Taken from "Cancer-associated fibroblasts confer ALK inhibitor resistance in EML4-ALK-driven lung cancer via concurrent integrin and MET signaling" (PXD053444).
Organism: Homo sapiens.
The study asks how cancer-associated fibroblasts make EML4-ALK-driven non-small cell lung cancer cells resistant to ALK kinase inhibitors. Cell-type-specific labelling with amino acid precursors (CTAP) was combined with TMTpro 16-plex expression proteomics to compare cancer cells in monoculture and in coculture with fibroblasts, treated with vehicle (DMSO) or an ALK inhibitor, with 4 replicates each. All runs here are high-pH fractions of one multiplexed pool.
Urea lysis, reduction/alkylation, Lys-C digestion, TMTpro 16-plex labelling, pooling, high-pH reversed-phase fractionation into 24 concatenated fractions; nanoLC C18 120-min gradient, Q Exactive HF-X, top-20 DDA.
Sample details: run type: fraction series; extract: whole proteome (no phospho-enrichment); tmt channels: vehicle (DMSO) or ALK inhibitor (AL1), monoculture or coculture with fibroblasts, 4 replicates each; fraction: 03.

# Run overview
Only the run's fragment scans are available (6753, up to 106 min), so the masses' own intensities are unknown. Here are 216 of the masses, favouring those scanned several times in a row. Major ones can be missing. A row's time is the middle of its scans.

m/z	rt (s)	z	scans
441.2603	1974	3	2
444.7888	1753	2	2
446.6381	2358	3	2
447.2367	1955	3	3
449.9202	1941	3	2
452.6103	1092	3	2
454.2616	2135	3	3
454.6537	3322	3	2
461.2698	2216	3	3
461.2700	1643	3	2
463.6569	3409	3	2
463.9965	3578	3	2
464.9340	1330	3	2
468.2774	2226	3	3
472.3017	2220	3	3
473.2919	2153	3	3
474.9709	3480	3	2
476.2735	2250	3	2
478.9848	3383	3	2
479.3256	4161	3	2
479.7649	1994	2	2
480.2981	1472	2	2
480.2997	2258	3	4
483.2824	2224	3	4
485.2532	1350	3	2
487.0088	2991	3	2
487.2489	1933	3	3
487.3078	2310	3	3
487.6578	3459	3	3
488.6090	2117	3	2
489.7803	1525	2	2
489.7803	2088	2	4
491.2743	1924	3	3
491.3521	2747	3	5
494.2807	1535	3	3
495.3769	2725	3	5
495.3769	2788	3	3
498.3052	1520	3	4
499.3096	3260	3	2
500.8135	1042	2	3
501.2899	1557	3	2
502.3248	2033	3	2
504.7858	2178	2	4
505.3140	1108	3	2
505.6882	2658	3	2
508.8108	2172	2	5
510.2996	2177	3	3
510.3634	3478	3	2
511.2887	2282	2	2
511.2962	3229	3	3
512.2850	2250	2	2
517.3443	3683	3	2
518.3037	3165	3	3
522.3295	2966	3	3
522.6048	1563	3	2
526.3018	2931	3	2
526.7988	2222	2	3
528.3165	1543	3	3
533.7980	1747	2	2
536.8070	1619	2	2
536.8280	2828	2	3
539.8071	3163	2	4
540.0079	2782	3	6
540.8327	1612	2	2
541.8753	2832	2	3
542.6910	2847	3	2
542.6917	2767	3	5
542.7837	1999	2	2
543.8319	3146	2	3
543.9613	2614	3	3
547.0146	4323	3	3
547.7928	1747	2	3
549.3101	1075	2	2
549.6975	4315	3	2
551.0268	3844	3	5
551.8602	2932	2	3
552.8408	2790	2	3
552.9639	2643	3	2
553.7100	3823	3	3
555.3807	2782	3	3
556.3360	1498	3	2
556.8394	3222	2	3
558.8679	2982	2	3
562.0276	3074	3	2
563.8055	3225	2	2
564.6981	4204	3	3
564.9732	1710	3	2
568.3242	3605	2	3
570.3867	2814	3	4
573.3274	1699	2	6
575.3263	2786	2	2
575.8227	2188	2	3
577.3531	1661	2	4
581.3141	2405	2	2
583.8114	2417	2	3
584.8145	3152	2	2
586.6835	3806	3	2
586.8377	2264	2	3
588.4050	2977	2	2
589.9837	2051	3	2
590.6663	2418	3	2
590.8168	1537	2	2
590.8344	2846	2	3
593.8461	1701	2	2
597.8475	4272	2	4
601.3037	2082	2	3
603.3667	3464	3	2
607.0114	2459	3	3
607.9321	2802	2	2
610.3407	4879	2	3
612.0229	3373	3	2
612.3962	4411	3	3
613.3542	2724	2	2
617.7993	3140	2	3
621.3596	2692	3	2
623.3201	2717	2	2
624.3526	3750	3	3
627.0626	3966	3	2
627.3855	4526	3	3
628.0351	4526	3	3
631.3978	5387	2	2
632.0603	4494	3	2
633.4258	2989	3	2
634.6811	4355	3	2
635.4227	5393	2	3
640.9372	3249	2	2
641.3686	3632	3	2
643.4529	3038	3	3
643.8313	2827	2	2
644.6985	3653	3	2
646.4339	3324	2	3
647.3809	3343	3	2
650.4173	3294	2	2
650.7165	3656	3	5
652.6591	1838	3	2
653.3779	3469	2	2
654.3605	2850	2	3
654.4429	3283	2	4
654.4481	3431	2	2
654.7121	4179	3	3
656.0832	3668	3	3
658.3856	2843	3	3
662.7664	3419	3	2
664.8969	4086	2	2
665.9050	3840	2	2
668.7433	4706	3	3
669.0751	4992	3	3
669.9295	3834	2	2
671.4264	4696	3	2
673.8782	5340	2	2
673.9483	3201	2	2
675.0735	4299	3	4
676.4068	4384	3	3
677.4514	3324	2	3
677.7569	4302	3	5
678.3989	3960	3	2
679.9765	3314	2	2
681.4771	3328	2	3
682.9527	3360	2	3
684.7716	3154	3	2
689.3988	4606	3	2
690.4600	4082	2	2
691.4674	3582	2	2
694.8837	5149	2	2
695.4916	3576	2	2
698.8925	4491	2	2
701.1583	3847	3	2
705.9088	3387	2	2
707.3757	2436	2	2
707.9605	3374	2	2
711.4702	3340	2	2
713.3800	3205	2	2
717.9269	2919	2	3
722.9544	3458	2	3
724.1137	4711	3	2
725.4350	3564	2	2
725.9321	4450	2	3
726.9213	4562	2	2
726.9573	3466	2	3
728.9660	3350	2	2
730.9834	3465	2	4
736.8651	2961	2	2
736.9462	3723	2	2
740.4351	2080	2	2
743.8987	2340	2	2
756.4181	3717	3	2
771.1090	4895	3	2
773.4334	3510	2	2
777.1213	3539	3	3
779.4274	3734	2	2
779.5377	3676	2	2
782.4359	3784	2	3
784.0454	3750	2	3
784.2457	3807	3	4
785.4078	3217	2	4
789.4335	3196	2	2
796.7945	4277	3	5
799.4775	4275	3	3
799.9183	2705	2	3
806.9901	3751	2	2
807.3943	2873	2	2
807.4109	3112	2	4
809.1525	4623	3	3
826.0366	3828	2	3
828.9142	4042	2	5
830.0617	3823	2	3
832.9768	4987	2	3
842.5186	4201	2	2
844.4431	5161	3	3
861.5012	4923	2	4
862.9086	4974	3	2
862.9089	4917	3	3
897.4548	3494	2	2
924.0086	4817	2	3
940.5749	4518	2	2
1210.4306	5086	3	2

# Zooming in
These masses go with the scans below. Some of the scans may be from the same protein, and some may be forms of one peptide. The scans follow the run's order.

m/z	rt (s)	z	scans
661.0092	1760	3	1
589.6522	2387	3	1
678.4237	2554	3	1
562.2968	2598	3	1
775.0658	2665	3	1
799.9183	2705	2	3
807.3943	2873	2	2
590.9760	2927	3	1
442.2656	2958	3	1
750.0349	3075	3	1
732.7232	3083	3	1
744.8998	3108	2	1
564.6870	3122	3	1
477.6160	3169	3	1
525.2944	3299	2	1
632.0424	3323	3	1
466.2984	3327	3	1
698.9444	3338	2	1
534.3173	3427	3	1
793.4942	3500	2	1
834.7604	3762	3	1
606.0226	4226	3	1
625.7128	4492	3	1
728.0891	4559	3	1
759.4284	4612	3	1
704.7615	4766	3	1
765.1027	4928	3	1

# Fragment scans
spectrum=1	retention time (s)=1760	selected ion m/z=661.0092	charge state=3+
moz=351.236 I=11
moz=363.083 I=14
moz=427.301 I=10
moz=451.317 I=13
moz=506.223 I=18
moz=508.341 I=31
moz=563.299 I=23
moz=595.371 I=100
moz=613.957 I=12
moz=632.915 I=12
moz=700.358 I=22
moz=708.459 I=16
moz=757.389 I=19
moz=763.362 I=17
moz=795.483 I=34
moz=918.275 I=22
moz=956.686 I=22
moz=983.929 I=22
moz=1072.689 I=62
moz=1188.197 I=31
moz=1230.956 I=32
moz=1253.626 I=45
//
Ranking:
1. (+304.21)-EEHEQNDSISGK(+304.21)	0.99
Annotation: 451.317 -> y1, 508.341 -> y2, 595.371 -> y3, 708.459 -> y4, 795.483 -> y5, 563.299 -> b2, 700.358 -> b3

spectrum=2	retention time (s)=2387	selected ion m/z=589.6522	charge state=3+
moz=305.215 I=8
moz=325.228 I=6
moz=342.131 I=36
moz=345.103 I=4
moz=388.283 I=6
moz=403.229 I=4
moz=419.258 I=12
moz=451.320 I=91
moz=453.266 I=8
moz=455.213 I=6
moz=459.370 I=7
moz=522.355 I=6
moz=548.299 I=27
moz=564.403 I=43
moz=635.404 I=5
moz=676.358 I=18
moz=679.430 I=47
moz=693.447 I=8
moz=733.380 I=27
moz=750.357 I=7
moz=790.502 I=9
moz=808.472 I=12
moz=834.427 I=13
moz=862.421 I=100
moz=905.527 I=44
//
Ranking:
1. (+304.21)-NEQGEPEDLK(+304.21)	0.99
Annotation: 451.320 -> y1, 564.403 -> y2, 679.430 -> y3, 808.472 -> y4, 905.527 -> y5, 453.266 -> y5++, 419.258 -> b1, 548.299 -> b2, 676.358 -> b3, 733.380 -> b4, 862.421 -> b5, 834.427 -> a5, 342.131 -> int. PED, 455.213 -> int. PEDL, 305.215 -> intact tag

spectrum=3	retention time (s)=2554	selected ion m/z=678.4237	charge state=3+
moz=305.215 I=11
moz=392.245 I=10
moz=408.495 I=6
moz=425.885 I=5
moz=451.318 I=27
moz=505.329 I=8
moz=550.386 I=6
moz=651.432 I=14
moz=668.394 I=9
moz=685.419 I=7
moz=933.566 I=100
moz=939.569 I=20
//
Ranking:
1. (+304.21)-SIYK(+304.21)PGQTVK(+304.21)	0.99
Annotation: 451.318 -> y1, 550.386 -> y2, 651.432 -> y3, 933.566 -> y6, 392.245 -> b1, 505.329 -> b2, 668.394 -> b3, 305.215 -> intact tag

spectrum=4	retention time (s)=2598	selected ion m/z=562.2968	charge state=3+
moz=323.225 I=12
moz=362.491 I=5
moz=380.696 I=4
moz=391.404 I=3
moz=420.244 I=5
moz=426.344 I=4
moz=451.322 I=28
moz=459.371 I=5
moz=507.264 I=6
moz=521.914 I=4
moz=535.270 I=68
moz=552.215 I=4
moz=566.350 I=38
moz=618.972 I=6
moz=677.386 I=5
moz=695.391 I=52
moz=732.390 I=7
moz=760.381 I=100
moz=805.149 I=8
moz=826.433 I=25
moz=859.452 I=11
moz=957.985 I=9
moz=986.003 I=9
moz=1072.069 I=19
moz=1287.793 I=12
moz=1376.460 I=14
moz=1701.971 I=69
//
Ranking:
1. (+304.21)-DDPQVMEDK(+304.21)	0.99
Annotation: 451.322 -> y1, 566.350 -> y2, 695.391 -> y3, 826.433 -> y4, 420.244 -> b1, 535.270 -> b2, 760.381 -> b4, 859.452 -> b5, 677.386 -> y3-H2O, 732.390 -> a4

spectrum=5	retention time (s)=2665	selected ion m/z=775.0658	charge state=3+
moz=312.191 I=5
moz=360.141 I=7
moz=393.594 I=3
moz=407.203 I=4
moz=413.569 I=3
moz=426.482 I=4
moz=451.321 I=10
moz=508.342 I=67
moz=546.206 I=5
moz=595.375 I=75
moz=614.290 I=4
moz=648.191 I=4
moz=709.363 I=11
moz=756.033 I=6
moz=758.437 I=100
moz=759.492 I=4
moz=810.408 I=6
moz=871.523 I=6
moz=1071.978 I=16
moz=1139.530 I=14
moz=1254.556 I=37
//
Ranking:
1. THSVNGITEEADPTIYSGK(+304.21)	0.99
Annotation: 451.321 -> y1, 508.342 -> y2, 595.375 -> y3, 758.437 -> y4, 871.523 -> y5, 709.363 -> b7, 810.408 -> b8, 1139.530 -> b11, 1254.556 -> b12, 407.203 -> b4-H2O, 312.191 -> int. PTI, 360.141 -> int. TEE

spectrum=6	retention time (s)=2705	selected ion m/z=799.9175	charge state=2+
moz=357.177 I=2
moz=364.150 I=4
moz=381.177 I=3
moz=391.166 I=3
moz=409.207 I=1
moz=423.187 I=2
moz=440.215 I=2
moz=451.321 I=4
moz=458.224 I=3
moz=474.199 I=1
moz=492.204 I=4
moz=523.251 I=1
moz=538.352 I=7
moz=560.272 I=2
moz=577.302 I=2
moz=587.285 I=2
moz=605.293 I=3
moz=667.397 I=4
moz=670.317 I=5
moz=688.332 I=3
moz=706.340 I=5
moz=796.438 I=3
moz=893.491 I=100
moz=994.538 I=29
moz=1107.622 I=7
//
Ranking:
1. TFDQLTPEESK(+304.21)	0.99
Annotation: 451.321 -> y1, 538.352 -> y2, 667.397 -> y3, 796.438 -> y4, 893.491 -> y5, 994.538 -> y6, 1107.622 -> y7, 364.150 -> b3, 492.204 -> b4, 605.293 -> b5, 706.340 -> b6, 474.199 -> b4-H2O, 587.285 -> b5-H2O, 688.332 -> b6-H2O, 577.302 -> a5, 357.177 -> int. DQL, 458.224 -> int. DQLT

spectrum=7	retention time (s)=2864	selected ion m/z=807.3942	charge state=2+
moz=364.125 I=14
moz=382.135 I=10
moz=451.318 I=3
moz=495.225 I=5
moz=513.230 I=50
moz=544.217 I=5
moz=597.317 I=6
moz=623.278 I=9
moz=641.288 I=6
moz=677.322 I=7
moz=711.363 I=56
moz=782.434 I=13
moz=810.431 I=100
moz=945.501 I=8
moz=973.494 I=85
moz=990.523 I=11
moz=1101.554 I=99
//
Ranking:
1. (+304.21)-EYNVYQHDEL	0.99
Annotation: 513.230 -> y4, 641.288 -> y5, 597.317 -> b2, 711.363 -> b3, 810.431 -> b4, 973.494 -> b5, 1101.554 -> b6, 677.322 -> b8++, 623.278 -> y5-H2O, 782.434 -> a4, 945.501 -> a5, 364.125 -> int. HDE-H2O, 382.135 -> int. HDE, 544.217 -> int. YQHD

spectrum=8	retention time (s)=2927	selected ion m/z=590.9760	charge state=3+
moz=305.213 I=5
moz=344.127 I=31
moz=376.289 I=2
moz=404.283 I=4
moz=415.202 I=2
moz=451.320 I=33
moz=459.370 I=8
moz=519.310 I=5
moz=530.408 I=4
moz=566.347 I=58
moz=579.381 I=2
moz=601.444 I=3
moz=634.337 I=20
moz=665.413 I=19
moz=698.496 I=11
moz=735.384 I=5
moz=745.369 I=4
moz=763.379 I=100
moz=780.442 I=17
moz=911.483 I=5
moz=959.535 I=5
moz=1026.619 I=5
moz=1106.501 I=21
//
Ranking:
1. (+304.21)-VDDEPMDVDK(+304.21)	0.99
Annotation: 451.320 -> y1, 566.347 -> y2, 665.413 -> y3, 780.442 -> y4, 911.483 -> y5, 404.283 -> b1, 519.310 -> b2, 634.337 -> b3, 763.379 -> b4, 1106.501 -> b7, 745.369 -> b4-H2O, 376.289 -> a1, 735.384 -> a4, 344.127 -> int. PMD, 305.213 -> intact tag

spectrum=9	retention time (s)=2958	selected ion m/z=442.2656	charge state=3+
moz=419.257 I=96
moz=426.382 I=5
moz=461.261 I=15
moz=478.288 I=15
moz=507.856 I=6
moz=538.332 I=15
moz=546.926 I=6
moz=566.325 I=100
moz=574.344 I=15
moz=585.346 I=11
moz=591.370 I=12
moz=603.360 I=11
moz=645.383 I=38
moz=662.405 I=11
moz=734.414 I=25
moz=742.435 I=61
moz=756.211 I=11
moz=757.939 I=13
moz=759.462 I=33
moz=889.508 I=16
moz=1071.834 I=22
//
Ranking:
1. (+304.21)-NFPAIFRR	0.99
Annotation: 478.288 -> y3, 591.370 -> y4, 662.405 -> y5, 759.462 -> y6, 419.257 -> b1, 566.325 -> b2, 734.414 -> b4, 461.261 -> y3-NH3, 574.344 -> y4-NH3, 645.383 -> y5-NH3, 742.435 -> y6-NH3, 889.508 -> y7-NH3, 538.332 -> a2, 585.346 -> int. PAIFR

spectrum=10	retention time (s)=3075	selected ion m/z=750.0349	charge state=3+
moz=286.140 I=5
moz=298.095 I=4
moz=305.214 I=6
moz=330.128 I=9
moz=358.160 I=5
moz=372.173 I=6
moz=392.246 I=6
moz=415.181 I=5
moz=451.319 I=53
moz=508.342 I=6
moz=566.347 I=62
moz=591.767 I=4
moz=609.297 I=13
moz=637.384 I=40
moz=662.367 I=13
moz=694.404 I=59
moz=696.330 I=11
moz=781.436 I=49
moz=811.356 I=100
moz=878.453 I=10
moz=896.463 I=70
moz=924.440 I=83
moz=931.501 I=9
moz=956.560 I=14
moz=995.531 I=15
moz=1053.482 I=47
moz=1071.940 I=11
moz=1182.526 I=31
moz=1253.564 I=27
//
Ranking:
1. (+304.21)-SGC(+57.02)SDLEEAVDSGADK(+304.21)	0.99
Annotation: 451.319 -> y1, 566.347 -> y2, 637.384 -> y3, 694.404 -> y4, 781.436 -> y5, 896.463 -> y6, 995.531 -> y7, 392.246 -> b1, 609.297 -> b3, 696.330 -> b4, 811.356 -> b5, 924.440 -> b6, 1053.482 -> b7, 1182.526 -> b8, 1253.564 -> b9, 878.453 -> y6-H2O, 286.140 -> int. AVD, 330.128 -> int. EEA, 358.160 -> int. DLE, 372.173 -> int. LEE, 415.181 -> int. EAVD, 305.214 -> intact tag

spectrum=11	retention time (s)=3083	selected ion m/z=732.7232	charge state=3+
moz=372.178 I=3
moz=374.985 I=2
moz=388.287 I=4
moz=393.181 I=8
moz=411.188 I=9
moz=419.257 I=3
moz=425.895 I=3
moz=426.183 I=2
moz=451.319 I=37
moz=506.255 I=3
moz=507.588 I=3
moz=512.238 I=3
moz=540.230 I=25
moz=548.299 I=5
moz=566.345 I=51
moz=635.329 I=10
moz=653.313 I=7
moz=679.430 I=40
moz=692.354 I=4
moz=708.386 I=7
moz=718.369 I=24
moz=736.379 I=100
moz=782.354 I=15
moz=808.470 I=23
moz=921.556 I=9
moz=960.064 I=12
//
Ranking:
1. (+304.21)-NESTPPSEELELDK(+304.21)	0.99
Annotation: 451.319 -> y1, 566.345 -> y2, 679.430 -> y3, 808.470 -> y4, 921.556 -> y5, 419.257 -> b1, 548.299 -> b2, 635.329 -> b3, 736.379 -> b4, 718.369 -> b4-H2O, 708.386 -> a4, 372.178 -> int. EEL, 411.188 -> int. PPSE, 540.230 -> int. PPSEE, 653.313 -> int. PPSEEL

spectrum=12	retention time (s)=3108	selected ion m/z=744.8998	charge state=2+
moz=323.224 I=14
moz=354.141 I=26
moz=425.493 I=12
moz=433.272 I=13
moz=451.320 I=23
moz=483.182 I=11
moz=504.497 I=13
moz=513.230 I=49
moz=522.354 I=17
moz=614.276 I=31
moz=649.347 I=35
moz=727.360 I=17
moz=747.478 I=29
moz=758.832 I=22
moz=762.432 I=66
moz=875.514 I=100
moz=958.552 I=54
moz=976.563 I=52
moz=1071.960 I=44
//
Ranking:
1. (+304.21)-QDTILTHDEL	0.99
Annotation: 513.230 -> y4, 614.276 -> y5, 727.360 -> y6, 433.272 -> b1, 649.347 -> b3, 762.432 -> b4, 875.514 -> b5, 976.563 -> b6, 958.552 -> b6-H2O, 354.141 -> int. THD, 483.182 -> int. THDE

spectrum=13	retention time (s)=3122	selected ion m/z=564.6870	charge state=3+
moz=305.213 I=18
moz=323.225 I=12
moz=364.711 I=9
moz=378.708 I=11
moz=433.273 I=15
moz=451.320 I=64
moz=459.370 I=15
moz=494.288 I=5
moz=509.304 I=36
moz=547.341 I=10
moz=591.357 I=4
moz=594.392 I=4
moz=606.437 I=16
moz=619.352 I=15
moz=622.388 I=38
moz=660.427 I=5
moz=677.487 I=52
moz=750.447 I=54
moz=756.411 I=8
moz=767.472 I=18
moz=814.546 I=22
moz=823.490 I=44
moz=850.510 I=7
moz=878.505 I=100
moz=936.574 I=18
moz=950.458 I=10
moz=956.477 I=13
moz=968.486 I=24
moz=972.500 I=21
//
Ranking:
1. (+304.21)-GFLQQHILK(+304.21)	0.99
Annotation: 451.320 -> y1, 677.487 -> y3, 814.546 -> y4, 509.304 -> b2, 622.388 -> b3, 750.447 -> b4, 878.505 -> b5, 594.392 -> a3, 850.510 -> a5, 305.213 -> intact tag

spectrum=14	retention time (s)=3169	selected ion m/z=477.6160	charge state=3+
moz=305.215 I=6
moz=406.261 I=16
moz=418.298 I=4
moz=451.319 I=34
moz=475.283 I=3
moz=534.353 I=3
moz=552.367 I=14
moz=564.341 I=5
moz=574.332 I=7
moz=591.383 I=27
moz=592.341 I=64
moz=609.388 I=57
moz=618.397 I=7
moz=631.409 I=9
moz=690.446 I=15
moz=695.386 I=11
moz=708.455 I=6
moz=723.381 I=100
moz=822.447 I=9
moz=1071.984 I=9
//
Ranking:
1. (+304.21)-TWMVGTK(+304.21)	0.99
Annotation: 451.319 -> y1, 552.367 -> y2, 609.388 -> y3, 708.455 -> y4, 406.261 -> b1, 592.341 -> b2, 723.381 -> b3, 822.447 -> b4, 534.353 -> y2-H2O, 591.383 -> y3-H2O, 690.446 -> y4-H2O, 574.332 -> b2-H2O, 564.341 -> a2, 695.386 -> a3, 305.215 -> intact tag

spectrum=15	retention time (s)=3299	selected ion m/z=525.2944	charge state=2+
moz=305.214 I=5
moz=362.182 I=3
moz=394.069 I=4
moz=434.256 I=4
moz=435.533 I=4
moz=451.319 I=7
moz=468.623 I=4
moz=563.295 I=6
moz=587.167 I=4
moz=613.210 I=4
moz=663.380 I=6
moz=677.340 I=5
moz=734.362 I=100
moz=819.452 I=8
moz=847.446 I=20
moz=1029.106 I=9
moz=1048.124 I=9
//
Ranking:
1. (+304.21)-EENGLAL	0.95
Annotation: 434.256 -> b1, 563.295 -> b2, 677.340 -> b3, 734.362 -> b4, 847.446 -> b5, 819.452 -> a5, 305.214 -> intact tag

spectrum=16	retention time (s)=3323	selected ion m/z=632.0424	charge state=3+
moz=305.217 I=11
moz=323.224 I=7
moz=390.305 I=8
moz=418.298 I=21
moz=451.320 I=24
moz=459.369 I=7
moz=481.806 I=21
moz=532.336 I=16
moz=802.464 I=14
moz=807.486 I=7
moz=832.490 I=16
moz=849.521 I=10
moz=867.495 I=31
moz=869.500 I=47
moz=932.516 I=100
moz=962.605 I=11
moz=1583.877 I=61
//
Ranking:
1. (+304.21)-LNVWDIGGQRK(+304.21)	0.99
Annotation: 451.320 -> y1, 849.521 -> y5, 962.605 -> y6, 481.806 -> y6++, 418.298 -> b1, 532.336 -> b2, 932.516 -> b5, 832.490 -> y5-NH3, 390.305 -> a1

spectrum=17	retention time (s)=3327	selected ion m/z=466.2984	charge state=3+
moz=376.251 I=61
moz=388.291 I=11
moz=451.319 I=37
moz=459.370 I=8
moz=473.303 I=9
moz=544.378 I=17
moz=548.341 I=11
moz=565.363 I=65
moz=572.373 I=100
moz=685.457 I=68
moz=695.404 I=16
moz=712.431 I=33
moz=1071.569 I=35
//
Ranking:
1. (+304.21)-APVLFNK(+304.21)	0.99
Annotation: 451.319 -> y1, 565.363 -> y2, 712.431 -> y3, 376.251 -> b1, 473.303 -> b2, 572.373 -> b3, 685.457 -> b4, 548.341 -> y2-NH3, 695.404 -> y3-NH3, 544.378 -> a3

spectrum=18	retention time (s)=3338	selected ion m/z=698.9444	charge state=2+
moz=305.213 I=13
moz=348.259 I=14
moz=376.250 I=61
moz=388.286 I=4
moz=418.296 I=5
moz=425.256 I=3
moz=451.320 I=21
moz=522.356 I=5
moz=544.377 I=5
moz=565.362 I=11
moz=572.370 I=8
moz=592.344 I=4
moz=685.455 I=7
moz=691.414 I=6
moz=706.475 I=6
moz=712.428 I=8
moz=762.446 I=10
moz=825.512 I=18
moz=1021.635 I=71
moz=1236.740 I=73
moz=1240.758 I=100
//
Same neutral mass as scan 17, in a different charge state and at about the same time. Recurring here: scan 17's b1, b3, b4, y1, y2 and y3.
Ranking:
1. (+304.21)-APVLFNK(+304.21)	0.99
Annotation: 451.320 -> y1, 565.362 -> y2, 712.428 -> y3, 825.512 -> y4, 1021.635 -> y6, 376.250 -> b1, 572.370 -> b3, 685.455 -> b4, 348.259 -> a1, 544.377 -> a3, 305.213 -> intact tag

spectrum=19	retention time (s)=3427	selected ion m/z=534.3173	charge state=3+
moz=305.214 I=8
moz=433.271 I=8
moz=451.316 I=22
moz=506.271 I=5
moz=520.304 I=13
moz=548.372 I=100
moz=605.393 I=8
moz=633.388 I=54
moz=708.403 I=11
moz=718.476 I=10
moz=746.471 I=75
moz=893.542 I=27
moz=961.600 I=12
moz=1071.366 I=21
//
Ranking:
1. (+304.21)-QSLLFC(+57.02)PK(+304.21)	0.99
Annotation: 451.316 -> y1, 548.372 -> y2, 708.403 -> y3, 433.271 -> b1, 520.304 -> b2, 633.388 -> b3, 746.471 -> b4, 893.542 -> b5, 605.393 -> a3, 718.476 -> a4, 305.214 -> intact tag

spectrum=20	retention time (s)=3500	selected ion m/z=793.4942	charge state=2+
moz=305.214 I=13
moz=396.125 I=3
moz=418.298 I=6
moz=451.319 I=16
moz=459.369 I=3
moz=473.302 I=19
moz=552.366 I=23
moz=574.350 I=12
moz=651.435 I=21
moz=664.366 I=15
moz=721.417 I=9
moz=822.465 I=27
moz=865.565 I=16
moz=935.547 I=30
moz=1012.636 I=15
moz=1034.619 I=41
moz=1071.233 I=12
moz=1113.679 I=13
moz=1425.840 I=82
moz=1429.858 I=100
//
Ranking:
1. (+304.21)-PATFTIVTK(+304.21)	0.99
Annotation: 451.319 -> y1, 552.366 -> y2, 651.435 -> y3, 865.565 -> y5, 1012.636 -> y6, 1113.679 -> y7, 473.302 -> b2, 574.350 -> b3, 721.417 -> b4, 822.465 -> b5, 935.547 -> b6, 1034.619 -> b7, 305.214 -> intact tag

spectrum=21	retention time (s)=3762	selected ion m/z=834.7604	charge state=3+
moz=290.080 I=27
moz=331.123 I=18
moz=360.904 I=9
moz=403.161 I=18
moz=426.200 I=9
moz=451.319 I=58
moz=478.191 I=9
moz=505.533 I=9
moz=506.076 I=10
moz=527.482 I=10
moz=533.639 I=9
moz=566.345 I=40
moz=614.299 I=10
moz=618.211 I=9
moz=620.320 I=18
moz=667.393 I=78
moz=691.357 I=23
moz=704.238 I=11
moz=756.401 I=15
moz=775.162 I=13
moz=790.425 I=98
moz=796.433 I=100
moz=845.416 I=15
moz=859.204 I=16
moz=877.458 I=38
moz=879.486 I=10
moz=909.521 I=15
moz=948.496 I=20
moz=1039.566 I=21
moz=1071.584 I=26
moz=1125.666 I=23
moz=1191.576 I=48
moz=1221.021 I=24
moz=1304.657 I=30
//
Ranking:
1. (+304.21)-EGEAVSAGDALC(+57.02)EIETDK(+304.21)	0.90
Annotation: 451.319 -> y1, 566.345 -> y2, 667.393 -> y3, 796.433 -> y4, 909.521 -> y5, 620.320 -> b3, 691.357 -> b4, 790.425 -> b5, 877.458 -> b6, 948.496 -> b7, 1191.576 -> b10, 1304.657 -> b11, 290.080 -> int. C(+57.02)E, 331.123 -> int. SAGD, 403.161 -> int. LC(+57.02)E

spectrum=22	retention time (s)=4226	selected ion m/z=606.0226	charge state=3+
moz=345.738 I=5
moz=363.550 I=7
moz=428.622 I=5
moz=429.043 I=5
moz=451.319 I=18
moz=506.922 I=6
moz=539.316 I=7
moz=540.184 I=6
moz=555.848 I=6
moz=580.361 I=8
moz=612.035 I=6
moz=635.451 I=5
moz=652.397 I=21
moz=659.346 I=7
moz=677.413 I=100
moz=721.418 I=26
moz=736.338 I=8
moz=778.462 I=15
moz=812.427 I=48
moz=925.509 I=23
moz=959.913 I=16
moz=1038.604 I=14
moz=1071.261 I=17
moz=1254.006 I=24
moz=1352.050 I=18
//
Ranking:
1. (+304.21)-FSLC(+57.02)ILTPEK(+304.21)	0.99
Annotation: 451.319 -> y1, 580.361 -> y2, 677.413 -> y3, 778.462 -> y4, 539.316 -> b2, 652.397 -> b3, 812.427 -> b4, 925.509 -> b5, 1038.604 -> b6

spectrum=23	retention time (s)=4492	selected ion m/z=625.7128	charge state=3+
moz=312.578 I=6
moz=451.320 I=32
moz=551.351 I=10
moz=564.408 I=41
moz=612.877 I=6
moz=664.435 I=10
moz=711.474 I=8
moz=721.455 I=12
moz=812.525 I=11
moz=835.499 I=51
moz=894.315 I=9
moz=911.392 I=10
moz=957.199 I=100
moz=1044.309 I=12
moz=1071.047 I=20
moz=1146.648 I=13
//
Ranking:
1. (+304.21)-VFLGNVETFIK(+304.21)	0.99
Annotation: 451.320 -> y1, 564.408 -> y2, 711.474 -> y3, 812.525 -> y4, 551.351 -> b2, 664.435 -> b3, 721.455 -> b4, 835.499 -> b5, 1146.648 -> b8-H2O

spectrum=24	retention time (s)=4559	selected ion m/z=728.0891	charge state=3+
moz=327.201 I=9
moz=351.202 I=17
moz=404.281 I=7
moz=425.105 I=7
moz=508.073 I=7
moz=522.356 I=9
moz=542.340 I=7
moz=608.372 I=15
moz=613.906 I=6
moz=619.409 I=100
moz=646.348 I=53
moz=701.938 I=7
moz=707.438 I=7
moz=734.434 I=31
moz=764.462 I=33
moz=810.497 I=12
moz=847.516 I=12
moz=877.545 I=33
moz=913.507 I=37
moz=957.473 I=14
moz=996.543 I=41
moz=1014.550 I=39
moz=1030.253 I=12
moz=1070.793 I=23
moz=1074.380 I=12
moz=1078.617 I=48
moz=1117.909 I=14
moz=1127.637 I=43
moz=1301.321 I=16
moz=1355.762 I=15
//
Ranking:
1. (+304.21)-VGFVGISNWALDPAK(+304.21)	0.99
Annotation: 522.356 -> y2, 619.409 -> y3, 734.434 -> y4, 847.516 -> y5, 404.281 -> b1, 608.372 -> b3, 707.438 -> b4, 764.462 -> b5, 877.545 -> b6, 1078.617 -> b8

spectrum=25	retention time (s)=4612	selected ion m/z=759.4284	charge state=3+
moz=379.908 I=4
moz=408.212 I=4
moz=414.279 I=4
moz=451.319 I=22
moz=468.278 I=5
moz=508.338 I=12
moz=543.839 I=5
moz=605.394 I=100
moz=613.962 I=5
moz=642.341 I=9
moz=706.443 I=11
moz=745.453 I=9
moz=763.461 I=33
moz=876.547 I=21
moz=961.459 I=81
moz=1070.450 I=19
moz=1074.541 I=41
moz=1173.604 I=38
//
Ranking:
1. (+304.21)-YSSFGDLVQVLGTPGK(+304.21)	0.99
Annotation: 451.319 -> y1, 508.338 -> y2, 605.394 -> y3, 706.443 -> y4, 763.461 -> y5, 876.547 -> y6, 468.278 -> b1, 642.341 -> b3, 961.459 -> b6, 1074.541 -> b7, 1173.604 -> b8, 745.453 -> y5-H2O

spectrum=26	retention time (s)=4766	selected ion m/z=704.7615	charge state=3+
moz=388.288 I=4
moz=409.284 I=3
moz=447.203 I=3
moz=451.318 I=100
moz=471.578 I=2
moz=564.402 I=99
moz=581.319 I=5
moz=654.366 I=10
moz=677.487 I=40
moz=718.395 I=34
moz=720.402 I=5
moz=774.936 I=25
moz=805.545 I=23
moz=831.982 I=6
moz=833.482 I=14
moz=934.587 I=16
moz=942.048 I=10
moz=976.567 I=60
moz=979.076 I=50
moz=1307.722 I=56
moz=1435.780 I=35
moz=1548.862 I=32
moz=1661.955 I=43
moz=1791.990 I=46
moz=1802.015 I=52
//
Ranking:
1. (+304.21)-FERLVASAEQLLK(+304.21)	0.99
Annotation: 451.318 -> y1, 564.402 -> y2, 677.487 -> y3, 805.545 -> y4, 934.587 -> y5, 581.319 -> b2, 1307.722 -> b9, 654.366 -> b9++, 1435.780 -> b10, 718.395 -> b10++, 1548.862 -> b11, 774.936 -> b11++, 1661.955 -> b12, 720.402 -> b3-NH3, 833.482 -> b4-NH3

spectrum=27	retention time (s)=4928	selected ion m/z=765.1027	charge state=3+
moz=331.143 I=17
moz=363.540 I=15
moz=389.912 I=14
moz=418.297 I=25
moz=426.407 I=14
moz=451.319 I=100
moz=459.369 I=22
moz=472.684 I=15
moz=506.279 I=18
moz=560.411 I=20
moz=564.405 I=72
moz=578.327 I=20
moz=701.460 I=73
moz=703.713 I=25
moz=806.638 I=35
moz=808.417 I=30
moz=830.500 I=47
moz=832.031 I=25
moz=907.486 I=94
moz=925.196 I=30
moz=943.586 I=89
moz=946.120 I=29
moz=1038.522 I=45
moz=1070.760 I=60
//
Ranking:
1. (+304.21)-LC(+57.02)ETVMAQILEHLK(+304.21)	0.99
Annotation: 451.319 -> y1, 564.405 -> y2, 701.460 -> y3, 830.500 -> y4, 943.586 -> y5, 418.297 -> b1, 578.327 -> b2, 808.417 -> b4, 907.486 -> b5, 1038.522 -> b6, 331.143 -> int. MAQ

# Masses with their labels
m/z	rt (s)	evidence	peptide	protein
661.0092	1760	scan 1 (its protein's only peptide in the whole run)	(+304.21)-EEHEQNDSISGK(+304.21)	PHF3 (rests on one peptide)
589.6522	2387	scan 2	(+304.21)-NEQGEPEDLK(+304.21)	RNF213
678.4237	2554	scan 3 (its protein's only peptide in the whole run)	(+304.21)-SIYK(+304.21)PGQTVK(+304.21)	A2M (rests on one peptide)
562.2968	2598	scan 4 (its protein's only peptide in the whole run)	(+304.21)-DDPQVMEDK(+304.21)	PRR3 (rests on one peptide)
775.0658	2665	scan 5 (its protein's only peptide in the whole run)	THSVNGITEEADPTIYSGK(+304.21)	CSDE1 (rests on one peptide)
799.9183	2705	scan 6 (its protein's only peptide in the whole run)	TFDQLTPEESK(+304.21)	CALU (rests on one peptide)
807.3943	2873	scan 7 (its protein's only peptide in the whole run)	(+304.21)-EYNVYQHDEL	FKBP7 (rests on one peptide)
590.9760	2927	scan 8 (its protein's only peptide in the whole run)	(+304.21)-VDDEPMDVDK(+304.21)	IK (rests on one peptide)
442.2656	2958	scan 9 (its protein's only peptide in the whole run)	(+304.21)-NFPAIFRR	METTL1 (rests on one peptide)
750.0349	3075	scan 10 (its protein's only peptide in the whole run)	(+304.21)-SGC(+57.02)SDLEEAVDSGADK(+304.21)	GBF1 (rests on one peptide)
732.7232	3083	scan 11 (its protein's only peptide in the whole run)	(+304.21)-NESTPPSEELELDK(+304.21)	TRMT10C (rests on one peptide)
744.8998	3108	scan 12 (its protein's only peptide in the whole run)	(+304.21)-QDTILTHDEL	UGGT2 (rests on one peptide)
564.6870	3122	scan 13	(+304.21)-GFLQQHILK(+304.21)	RNF213
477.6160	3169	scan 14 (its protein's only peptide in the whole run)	(+304.21)-TWMVGTK(+304.21)	EHD2 (rests on one peptide)
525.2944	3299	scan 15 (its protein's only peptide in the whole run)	(+304.21)-EENGLAL	PLAU (rests on one peptide)
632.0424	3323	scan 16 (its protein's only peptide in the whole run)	(+304.21)-LNVWDIGGQRK(+304.21)	ARL3 (rests on one peptide)
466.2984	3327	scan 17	(+304.21)-APVLFNK(+304.21)	NNT
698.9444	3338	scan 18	(+304.21)-APVLFNK(+304.21)	NNT
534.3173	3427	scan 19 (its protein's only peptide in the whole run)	(+304.21)-QSLLFC(+57.02)PK(+304.21)	OCIAD2 (rests on one peptide)
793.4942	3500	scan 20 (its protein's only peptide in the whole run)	(+304.21)-PATFTIVTK(+304.21)	FLNC (rests on one peptide)
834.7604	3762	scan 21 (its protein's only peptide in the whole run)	(+304.21)-EGEAVSAGDALC(+57.02)EIETDK(+304.21)	PDHX (rests on one peptide)
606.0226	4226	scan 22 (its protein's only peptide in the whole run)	(+304.21)-FSLC(+57.02)ILTPEK(+304.21)	MPRIP (rests on one peptide)
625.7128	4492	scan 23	(+304.21)-VFLGNVETFIK(+304.21)	ELP1
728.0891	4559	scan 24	(+304.21)-VGFVGISNWALDPAK(+304.21)	RNF213
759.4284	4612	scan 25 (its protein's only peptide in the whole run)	(+304.21)-YSSFGDLVQVLGTPGK(+304.21)	NHLRC3 (rests on one peptide)
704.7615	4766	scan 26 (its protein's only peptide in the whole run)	(+304.21)-FERLVASAEQLLK(+304.21)	DPP3 (rests on one peptide)
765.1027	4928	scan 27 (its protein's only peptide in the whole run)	(+304.21)-LC(+57.02)ETVMAQILEHLK(+304.21)	VPS35L (rests on one peptide)

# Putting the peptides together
- Scans 2, 13 and 24: 3 peptides of E3 ubiquitin-protein ligase RNF213 (RNF213, Q63HN8). These scans cover residues 331-340, 2879-2893 and 4614-4622 of its 5207 residues.